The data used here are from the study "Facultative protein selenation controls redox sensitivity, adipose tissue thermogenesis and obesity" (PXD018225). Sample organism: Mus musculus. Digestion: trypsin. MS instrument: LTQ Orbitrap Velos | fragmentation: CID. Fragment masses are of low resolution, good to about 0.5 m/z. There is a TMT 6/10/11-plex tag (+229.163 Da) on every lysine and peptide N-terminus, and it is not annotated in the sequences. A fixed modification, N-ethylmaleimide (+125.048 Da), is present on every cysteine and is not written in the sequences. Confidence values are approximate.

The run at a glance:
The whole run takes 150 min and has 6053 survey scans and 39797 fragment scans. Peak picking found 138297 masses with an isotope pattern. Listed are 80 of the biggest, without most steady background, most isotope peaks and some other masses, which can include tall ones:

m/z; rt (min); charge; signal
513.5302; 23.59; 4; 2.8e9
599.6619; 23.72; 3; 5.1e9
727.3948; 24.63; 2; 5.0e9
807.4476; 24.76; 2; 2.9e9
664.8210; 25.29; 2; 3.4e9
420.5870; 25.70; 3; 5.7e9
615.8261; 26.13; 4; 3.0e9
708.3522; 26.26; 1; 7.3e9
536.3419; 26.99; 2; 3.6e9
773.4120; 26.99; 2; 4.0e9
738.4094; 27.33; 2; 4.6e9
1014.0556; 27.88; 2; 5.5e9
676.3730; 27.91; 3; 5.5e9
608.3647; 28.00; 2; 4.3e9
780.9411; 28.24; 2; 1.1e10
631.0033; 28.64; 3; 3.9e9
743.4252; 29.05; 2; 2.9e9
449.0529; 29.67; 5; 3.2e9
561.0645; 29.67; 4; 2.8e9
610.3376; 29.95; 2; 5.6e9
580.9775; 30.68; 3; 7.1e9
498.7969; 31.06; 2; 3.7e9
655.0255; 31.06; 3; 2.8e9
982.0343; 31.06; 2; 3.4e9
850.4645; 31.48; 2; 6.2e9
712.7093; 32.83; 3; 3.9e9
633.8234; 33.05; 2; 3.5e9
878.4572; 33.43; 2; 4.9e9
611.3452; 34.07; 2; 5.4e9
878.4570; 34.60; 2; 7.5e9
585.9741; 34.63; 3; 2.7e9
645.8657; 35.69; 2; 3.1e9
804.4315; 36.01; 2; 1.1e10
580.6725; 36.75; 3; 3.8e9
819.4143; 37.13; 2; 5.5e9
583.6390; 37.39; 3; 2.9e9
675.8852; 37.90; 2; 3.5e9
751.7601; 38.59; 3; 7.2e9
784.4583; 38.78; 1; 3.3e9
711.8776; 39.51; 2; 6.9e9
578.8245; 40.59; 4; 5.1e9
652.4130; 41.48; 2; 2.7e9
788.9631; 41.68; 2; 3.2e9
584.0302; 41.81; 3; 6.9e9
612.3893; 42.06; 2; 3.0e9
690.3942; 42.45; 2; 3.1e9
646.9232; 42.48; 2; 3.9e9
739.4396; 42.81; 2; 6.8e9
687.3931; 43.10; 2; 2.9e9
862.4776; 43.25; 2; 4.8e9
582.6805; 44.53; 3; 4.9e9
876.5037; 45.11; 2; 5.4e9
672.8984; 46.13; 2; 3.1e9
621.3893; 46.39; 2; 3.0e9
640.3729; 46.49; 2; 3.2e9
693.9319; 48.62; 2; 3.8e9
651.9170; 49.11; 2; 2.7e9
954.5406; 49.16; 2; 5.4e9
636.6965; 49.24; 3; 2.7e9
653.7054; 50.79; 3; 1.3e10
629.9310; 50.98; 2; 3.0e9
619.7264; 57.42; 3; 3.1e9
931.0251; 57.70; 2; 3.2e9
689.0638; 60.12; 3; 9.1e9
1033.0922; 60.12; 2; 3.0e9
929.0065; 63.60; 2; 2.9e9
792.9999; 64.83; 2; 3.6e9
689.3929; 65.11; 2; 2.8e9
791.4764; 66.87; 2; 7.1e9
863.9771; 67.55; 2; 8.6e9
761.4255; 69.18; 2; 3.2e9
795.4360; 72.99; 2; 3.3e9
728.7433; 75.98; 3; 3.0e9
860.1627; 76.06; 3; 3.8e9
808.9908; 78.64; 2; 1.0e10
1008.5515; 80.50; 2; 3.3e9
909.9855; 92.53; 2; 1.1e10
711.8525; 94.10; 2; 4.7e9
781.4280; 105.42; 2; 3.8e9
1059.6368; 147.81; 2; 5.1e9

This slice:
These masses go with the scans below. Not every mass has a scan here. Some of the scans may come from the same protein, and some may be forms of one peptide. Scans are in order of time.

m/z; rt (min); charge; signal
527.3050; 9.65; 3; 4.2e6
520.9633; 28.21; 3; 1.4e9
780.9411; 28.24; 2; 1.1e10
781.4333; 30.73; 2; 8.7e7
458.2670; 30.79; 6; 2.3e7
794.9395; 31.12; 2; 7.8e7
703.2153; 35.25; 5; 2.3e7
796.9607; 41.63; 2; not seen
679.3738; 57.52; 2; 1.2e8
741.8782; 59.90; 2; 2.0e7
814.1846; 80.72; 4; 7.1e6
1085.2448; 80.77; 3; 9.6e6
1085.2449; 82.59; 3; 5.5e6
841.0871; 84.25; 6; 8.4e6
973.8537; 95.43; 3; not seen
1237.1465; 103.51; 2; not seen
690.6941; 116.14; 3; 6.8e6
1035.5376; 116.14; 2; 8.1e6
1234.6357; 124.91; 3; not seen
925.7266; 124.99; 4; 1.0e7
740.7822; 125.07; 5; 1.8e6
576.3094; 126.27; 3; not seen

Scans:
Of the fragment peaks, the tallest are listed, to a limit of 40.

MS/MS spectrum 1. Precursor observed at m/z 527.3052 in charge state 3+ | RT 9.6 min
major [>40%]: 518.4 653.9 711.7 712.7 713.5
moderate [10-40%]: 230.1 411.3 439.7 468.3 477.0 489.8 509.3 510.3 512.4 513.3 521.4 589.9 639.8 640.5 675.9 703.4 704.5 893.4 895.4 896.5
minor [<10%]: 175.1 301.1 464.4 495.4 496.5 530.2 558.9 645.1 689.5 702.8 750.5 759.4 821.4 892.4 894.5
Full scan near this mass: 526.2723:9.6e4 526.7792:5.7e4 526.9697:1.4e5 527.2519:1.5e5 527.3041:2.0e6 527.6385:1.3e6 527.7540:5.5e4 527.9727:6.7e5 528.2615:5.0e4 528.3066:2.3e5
Best match: AYKGGDQQVR, 0.99
Protein: Branched-chain-amino-acid aminotransferase, mitochondrial (Bcat2, O35855)
Assignments:
y(1)	175.1
b(1)	301.1
b(3)²⁺	411.3
b(4)²⁺	439.7
b(2)	464.4
b(5)²⁺	468.3
y(4)-H2O	512.4
p-H2O³⁺	521.4
y(4)	530.2
y(8)²⁺	558.9
b(7)²⁺	589.9
y(9)²⁺	640.5
b(8)²⁺	653.9
b(9)²⁺	703.4
y(7)	759.4
b(3)	821.4

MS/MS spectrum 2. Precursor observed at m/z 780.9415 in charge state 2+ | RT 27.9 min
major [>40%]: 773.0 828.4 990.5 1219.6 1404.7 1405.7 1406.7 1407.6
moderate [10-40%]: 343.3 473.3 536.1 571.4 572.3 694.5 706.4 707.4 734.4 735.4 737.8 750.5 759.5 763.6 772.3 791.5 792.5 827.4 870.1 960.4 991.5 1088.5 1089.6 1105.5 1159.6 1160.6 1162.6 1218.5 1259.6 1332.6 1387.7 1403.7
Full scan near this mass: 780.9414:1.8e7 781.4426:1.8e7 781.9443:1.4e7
Best match: LGGNYGPTVAVQR, 0.99
Protein: Branched-chain-amino-acid aminotransferase, mitochondrial (Bcat2, O35855)
Assignments:
b(1)	343.3
y(4)	473.3
b(4)	571.4
y(5)	572.3
a(5)	706.4
b(5)	734.4
b(6)	791.5
y(8)	827.4
y(9)	990.5
y(9)+i	991.5
b(9)	1088.5
b(10)	1159.6
y(12)	1218.5

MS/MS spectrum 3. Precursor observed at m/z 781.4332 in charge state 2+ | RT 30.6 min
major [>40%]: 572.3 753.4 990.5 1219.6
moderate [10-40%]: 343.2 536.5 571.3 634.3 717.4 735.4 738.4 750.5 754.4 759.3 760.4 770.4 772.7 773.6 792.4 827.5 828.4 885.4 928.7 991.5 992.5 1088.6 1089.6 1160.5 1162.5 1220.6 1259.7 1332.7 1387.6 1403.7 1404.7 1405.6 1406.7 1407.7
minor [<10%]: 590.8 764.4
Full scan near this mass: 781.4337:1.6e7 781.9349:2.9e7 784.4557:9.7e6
Best match: LGGN[Deamidated]YGPTVAVQR, 0.50
Protein: Branched-chain-amino-acid aminotransferase, mitochondrial (Bcat2, O35855), if the peptide is right
Assignments:
b(1)	343.2
y(5) or b(4)	572.3
b(5)-H2O	717.4
b(5)	735.4
y(7)	770.4
p-H2O²⁺	772.7
b(6)	792.4
y(8)	827.5
y(9)	990.5
y(9)+i	991.5
b(10)	1160.5
y(11)	1162.5
y(12)	1219.6
y(12)+i	1220.6
b(11)	1259.7
b(12)	1387.6

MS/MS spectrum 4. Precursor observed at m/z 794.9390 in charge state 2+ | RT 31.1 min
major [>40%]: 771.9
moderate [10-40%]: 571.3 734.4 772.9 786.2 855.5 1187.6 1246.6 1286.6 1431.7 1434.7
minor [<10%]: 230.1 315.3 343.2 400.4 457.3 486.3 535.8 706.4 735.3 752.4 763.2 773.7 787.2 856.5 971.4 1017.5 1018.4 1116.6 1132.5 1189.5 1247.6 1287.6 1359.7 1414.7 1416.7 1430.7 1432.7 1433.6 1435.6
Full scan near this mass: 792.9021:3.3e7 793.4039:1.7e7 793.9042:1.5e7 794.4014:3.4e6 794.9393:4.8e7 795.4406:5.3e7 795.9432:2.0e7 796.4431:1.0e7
Against scan 2, this peptide measures about 27.99 Da heavier. Shared peaks include that scan's b(1), b(4) and b(5). Shifted by that mass: that scan's b(9) to 1116.6, b(10) to 1187.6, y(8) to 855.5, y(9) to 1018.4, y(12) to 1246.6.
Best match: LGGNYGPT[Formyl]VAVQR, 0.80
Protein: Branched-chain-amino-acid aminotransferase, mitochondrial (Bcat2, O35855), if the peptide is right
Assignments:
a(1)	315.3
b(1)	343.2
b(2)	400.4
b(3)	457.3
b(4)	571.3
a(5)	706.4
b(5)	734.4
b(5)+i	735.3
y(8)	855.5
y(8)+i	856.5
b(8)	1017.5
y(9)	1018.4
b(9)	1116.6
y(10)	1132.5
b(10)	1187.6
y(11)	1189.5
y(12)	1246.6
y(12)+i	1247.6
b(11)	1286.6
b(11)+i	1287.6
b(12)	1414.7

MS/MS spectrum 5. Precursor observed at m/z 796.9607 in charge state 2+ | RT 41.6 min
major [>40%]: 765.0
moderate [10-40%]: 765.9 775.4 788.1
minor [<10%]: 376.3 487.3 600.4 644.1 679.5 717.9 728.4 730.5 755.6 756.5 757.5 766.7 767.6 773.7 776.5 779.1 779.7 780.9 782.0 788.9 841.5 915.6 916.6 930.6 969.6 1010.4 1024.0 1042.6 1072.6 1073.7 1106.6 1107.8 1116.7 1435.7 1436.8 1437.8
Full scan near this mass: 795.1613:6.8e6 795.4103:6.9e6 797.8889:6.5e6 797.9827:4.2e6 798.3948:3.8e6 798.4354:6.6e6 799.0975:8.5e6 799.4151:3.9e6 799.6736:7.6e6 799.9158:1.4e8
Best match: AADLQIQM[Oxidation]TK, 0.90
Protein: Branched-chain-amino-acid aminotransferase, mitochondrial (Bcat2, O35855)
Assignments:
y(1)	376.3
b(3)	487.3
b(4)	600.4
b(5)	728.4
p-H2O²⁺	788.1
b(6)	841.5
b(7)	969.6
y(7)	1106.6
y(7)+i	1107.8
b(8)	1116.7

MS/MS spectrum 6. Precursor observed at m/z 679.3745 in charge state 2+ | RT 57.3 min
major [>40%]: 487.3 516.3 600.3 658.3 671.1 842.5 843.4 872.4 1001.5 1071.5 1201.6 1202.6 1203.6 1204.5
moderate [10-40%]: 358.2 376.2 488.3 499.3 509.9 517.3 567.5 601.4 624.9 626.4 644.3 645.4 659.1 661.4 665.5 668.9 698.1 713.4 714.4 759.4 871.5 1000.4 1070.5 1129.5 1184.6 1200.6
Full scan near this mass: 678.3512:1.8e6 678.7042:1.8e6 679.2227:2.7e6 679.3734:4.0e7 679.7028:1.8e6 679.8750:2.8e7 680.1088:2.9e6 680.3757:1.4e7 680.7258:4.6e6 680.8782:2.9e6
Best match: QELLECIR, 0.99
Protein: Branched-chain-amino-acid aminotransferase, mitochondrial (Bcat2, O35855)
Assignments:
b(1)	358.2
b(2)	487.3
b(2)+i	488.3
y(3)-NH3	499.3
y(3)	516.3
b(3)	600.3
b(3)+i	601.4
b(4)	713.4
b(5)	842.5
y(6)	871.5
y(7)	1000.4
b(6)	1070.5

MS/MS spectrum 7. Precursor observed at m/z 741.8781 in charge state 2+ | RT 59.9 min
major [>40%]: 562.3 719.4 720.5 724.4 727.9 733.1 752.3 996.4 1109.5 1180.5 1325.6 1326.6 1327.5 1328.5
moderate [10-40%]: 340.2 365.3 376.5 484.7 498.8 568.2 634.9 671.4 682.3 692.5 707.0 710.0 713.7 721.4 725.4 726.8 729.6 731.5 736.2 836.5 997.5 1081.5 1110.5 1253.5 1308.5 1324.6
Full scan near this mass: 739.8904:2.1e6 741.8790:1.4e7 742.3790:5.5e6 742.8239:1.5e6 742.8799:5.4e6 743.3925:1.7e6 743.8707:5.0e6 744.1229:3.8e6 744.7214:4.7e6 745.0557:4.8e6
Best match: CMYPFIAQR, 0.99
Protein: Retinol dehydrogenase 10 (Rdh10, Q8VCH7)
Assignments:
a(3)	724.4
y(6)	731.5
p-H2O²⁺	733.1
b(3)	752.3
b(5)	996.4
b(5)+i	997.5
a(6)	1081.5
b(6)	1109.5
b(6)+i	1110.5
b(7)	1180.5
b(8)	1308.5

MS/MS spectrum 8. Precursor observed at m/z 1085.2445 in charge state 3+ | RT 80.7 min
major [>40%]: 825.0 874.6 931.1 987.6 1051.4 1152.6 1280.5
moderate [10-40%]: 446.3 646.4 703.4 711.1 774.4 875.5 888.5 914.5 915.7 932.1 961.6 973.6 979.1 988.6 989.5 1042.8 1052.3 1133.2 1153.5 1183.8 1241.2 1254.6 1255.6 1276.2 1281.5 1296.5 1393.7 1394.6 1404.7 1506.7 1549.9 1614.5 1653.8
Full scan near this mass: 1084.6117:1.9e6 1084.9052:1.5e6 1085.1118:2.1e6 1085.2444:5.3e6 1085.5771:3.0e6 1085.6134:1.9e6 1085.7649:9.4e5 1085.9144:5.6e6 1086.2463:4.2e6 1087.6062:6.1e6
Best match: TDFKPEDENNVLIQYTNACVK, 0.99
Protein: Exocyst complex component 5 (Exoc5, Q3TPX4)
Assignments:
b(2)	446.3
b(7)²⁺	646.4
y(3)	703.4
b(8)²⁺	711.1
y(4)	774.4
b(10)²⁺	825.0
b(11)²⁺	874.6
y(5)	888.5
b(12)²⁺	931.1
b(13)²⁺	987.6
y(6)	989.5
b(14)-H2O²⁺	1042.8
b(14)²⁺	1051.4
b(15)²⁺	1133.2
y(7)	1152.6
y(7)+i	1153.5
b(16)²⁺	1183.8
b(18)²⁺	1276.2
y(8)	1280.5
y(8)+i	1281.5
y(9)	1393.7
y(9)+i	1394.6
y(19)²⁺	1404.7
y(10) or a(9)	1506.7

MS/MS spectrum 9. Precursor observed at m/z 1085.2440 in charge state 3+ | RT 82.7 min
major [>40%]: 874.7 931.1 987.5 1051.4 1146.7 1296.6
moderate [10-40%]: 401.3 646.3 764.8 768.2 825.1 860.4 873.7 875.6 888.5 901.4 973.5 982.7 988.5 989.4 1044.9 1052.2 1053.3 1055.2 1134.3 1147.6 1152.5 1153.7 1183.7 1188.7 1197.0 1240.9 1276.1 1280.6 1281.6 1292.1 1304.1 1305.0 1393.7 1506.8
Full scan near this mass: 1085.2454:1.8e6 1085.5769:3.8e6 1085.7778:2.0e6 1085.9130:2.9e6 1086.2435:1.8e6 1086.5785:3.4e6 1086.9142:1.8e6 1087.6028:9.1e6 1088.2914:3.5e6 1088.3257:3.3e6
The same precursor as scan 8, but 2 min later. Recurring here: scan 8's b(13)²⁺, b(14)²⁺, b(16)²⁺, b(18)²⁺, y(5), y(7), y(8) and y(9).
Best match: TDFKPEDENNVLIQYTNACVK, 0.99
Protein: Exocyst complex component 5 (Exoc5, Q3TPX4)
Assignments:
b(7)²⁺	646.3
b(9)²⁺	768.2
b(10)²⁺	825.1
y(12)²⁺	860.4
b(11)²⁺	874.7
y(5)	888.5
b(12)²⁺	931.1
b(13)²⁺	987.5
b(14)²⁺	1051.4
y(7)	1152.5
y(7)+i	1153.7
b(16)²⁺	1183.7
b(17)²⁺	1240.9
b(18)²⁺	1276.1
y(8)	1280.6
y(8)+i	1281.6
y(9)	1393.7
y(10)	1506.8

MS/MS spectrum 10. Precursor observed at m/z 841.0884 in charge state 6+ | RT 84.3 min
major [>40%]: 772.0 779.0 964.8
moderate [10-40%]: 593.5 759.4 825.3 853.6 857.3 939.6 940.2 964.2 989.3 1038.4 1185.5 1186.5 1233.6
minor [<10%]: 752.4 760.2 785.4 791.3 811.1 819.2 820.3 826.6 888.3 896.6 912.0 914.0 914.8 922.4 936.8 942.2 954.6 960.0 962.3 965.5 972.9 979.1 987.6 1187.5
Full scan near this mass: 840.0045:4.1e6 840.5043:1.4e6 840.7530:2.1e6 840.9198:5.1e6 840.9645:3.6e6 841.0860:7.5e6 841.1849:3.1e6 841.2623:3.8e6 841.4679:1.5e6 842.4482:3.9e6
Best match: unassigned

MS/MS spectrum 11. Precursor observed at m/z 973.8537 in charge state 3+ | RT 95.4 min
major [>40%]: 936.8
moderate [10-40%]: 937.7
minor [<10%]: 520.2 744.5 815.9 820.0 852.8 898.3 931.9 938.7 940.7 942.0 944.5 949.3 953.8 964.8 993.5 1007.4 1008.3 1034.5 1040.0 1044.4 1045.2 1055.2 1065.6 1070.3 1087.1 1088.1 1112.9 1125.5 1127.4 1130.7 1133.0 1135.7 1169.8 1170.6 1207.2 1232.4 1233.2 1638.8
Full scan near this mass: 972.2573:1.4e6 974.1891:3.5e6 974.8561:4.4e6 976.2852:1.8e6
Best match: unidentified

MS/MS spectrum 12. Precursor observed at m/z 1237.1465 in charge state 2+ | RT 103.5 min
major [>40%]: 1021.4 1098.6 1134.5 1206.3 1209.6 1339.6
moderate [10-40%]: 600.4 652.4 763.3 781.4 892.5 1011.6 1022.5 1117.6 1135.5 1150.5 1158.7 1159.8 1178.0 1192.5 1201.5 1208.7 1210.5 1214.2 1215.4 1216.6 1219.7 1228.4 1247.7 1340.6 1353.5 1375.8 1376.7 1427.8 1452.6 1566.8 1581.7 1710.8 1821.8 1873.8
Best match: LQEYEEIIQSTEEFEK, 0.99
Protein: Centromere/kinetochore protein zw10 homolog (Zw10, O54692)
Assignments:
b(3)	600.4
y(3)	652.4
b(4)	763.3
y(4)	781.4
b(5)	892.5
y(6)	1011.6
b(6)	1021.4
b(6)+i	1022.5
y(7)	1098.6
b(7)-NH3	1117.6
b(7)	1134.5
b(7)+i	1135.5
y(8)-H2O	1208.7
y(8)-NH3	1209.6
y(8)-NH3+i	1210.5
a(8)	1219.7
p-H2O²⁺	1228.4
b(8)	1247.7
y(9)	1339.6
y(9)+i	1340.6
b(9)	1375.8
b(9)+i	1376.7
y(10)	1452.6
y(11)	1581.7
y(12)	1710.8
b(13)	1821.8
y(13)	1873.8

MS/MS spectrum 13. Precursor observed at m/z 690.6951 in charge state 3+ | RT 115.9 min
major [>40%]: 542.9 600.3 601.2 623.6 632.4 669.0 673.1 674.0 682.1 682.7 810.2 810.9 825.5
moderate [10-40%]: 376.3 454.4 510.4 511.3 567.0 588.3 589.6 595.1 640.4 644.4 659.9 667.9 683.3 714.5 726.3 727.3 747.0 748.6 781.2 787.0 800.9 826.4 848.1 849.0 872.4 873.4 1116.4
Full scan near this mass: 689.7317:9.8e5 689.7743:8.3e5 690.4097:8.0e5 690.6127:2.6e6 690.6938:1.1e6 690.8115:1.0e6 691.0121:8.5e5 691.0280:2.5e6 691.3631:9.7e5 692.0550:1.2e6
Best match: TTLVCPYLVDTGMFR, 0.90
Protein: Retinol dehydrogenase 10 (Rdh10, Q8VCH7)
Assignments:
y(4)	510.4
b(7)²⁺	567.0
y(10)²⁺	600.3
b(8)²⁺	623.6
b(4)	644.4
b(9)²⁺	673.1
y(6)	726.3
y(6)+i	727.3
b(11)²⁺	781.2
y(7)	825.5
y(7)+i	826.4
b(5)	872.4
b(5)+i	873.4

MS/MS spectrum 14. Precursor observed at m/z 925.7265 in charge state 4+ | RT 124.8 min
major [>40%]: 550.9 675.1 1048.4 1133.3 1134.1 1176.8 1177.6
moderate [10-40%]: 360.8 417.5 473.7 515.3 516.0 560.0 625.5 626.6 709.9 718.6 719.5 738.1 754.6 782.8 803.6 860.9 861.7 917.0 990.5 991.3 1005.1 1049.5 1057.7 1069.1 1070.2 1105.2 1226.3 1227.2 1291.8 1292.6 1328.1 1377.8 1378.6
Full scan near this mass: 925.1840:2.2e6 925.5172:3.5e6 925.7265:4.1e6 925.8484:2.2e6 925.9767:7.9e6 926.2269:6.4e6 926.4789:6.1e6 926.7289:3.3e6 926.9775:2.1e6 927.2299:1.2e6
Best match: AHGPQLLTAMVSGLDDGDEPHSPVALEAMVGLSR, 0.90
Protein: Maestro heat-like repeat-containing protein family member 1 (Mroh1, E0CZ22)
Assignments:
b(5)²⁺	360.8
b(6)²⁺	417.5
b(7)²⁺	473.7
b(9)²⁺	560.0
b(10)²⁺	625.5
b(11)²⁺	675.1
b(12)²⁺	718.6
b(14)²⁺	803.6
b(15)²⁺	860.9
y(19)²⁺	990.5
y(20)²⁺	1048.4
b(19)²⁺	1069.1
y(22)²⁺	1133.3
y(23)²⁺	1176.8
y(24)²⁺	1226.3
y(25)²⁺	1291.8
b(24)²⁺	1328.1
y(27)²⁺	1377.8

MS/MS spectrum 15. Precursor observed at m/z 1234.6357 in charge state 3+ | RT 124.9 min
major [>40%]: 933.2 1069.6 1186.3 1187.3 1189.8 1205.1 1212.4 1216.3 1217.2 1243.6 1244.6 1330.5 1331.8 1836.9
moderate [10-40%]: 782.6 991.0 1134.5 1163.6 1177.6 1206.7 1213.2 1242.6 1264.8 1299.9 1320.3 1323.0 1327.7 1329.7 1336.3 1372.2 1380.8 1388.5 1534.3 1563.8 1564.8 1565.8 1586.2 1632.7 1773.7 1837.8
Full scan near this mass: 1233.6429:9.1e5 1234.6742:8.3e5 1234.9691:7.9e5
Best match: AHGPQLLTAMVSGLDDGDEPHSPVALEAMVGLSR with an M+2 precursor, 0.60
Protein: Maestro heat-like repeat-containing protein family member 1 (Mroh1, E0CZ22), if the peptide is right
Assignments:
y(15)²⁺	782.6
y(18)²⁺	933.2
b(21)-NH3²⁺ or b(21)-H2O²⁺	1177.6
b(21)²⁺	1186.3
y(12)	1242.6
y(13)	1329.7
y(15)	1563.8
y(15)+i	1564.8

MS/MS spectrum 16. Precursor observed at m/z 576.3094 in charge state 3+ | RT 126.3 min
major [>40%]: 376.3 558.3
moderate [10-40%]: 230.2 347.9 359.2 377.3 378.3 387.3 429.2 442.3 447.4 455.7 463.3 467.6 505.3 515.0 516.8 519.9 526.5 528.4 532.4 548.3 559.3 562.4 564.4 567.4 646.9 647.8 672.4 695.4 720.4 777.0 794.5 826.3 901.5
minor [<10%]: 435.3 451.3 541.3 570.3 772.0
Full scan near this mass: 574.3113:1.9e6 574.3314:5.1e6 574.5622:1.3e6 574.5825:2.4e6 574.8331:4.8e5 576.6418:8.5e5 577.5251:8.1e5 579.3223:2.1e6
Best match: TELVTQMMEFIR, 0.90
Protein: Maestro heat-like repeat-containing protein family member 1 (Mroh1, E0CZ22)
Assignments:
y(3)	435.3
b(2)-H2O or b(6)-H2O²⁺	442.3
b(6)²⁺	451.3
b(7)²⁺	516.8
y(8)²⁺	528.4
y(4)	564.4
b(9)²⁺	646.9
b(4)	672.4
y(5)	695.4
b(10)²⁺	720.4
b(11)²⁺	777.0
y(6)	826.3
b(6)	901.5

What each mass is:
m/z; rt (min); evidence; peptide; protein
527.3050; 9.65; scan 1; AYKGGDQQVR; Bcat2
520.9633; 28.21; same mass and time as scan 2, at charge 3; LGGNYGPTVAVQR; Bcat2
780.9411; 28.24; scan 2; LGGNYGPTVAVQR; Bcat2
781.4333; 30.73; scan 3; LGGN[Deamidated]YGPTVAVQR (only a guess); Bcat2, if the peptide is right
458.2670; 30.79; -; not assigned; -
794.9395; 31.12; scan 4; LGGNYGPT[Formyl]VAVQR (uncertain); Bcat2, if the peptide is right
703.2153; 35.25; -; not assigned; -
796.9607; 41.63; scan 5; AADLQIQM[Oxidation]TK; Bcat2
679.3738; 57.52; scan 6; QELLECIR; Bcat2
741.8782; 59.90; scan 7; CMYPFIAQR; Rdh10
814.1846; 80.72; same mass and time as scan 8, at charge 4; TDFKPEDENNVLIQYTNACVK; Exoc5
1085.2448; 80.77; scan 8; TDFKPEDENNVLIQYTNACVK; Exoc5
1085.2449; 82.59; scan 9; TDFKPEDENNVLIQYTNACVK; Exoc5
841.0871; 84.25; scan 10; not assigned; -
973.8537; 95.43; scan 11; not assigned; -
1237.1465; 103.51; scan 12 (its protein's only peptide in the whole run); LQEYEEIIQSTEEFEK; Zw10 (rests on one peptide)
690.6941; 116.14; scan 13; TTLVCPYLVDTGMFR; Rdh10
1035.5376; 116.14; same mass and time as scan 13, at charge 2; TTLVCPYLVDTGMFR; Rdh10
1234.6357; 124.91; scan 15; AHGPQLLTAMVSGLDDGDEPHSPVALEAMVGLSR with an M+2 precursor (uncertain); Mroh1, if the peptide is right
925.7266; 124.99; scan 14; AHGPQLLTAMVSGLDDGDEPHSPVALEAMVGLSR; Mroh1
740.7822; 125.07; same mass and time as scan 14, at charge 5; AHGPQLLTAMVSGLDDGDEPHSPVALEAMVGLSR; Mroh1
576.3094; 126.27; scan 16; TELVTQMMEFIR; Mroh1

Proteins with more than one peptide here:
- Scans 1, 2, 5 and 6: 4 peptides of Branched-chain-amino-acid aminotransferase, mitochondrial (Bcat2, O35855). These scans cover residues 34-43, 108-117, 143-150 and 231-243 of its 393 residues. Scans 3 and 4 may belong here too.
- Scans 7 and 13: 2 peptides of Retinol dehydrogenase 10 (Rdh10, Q8VCH7). These scans cover residues 238-252 and 320-328 of its 341 residues.
- Scans 14 and 16: 2 peptides of Maestro heat-like repeat-containing protein family member 1 (Mroh1, E0CZ22). These scans cover residues 817-828 and 1399-1432 of its 1640 residues. Scan 15 may belong here too.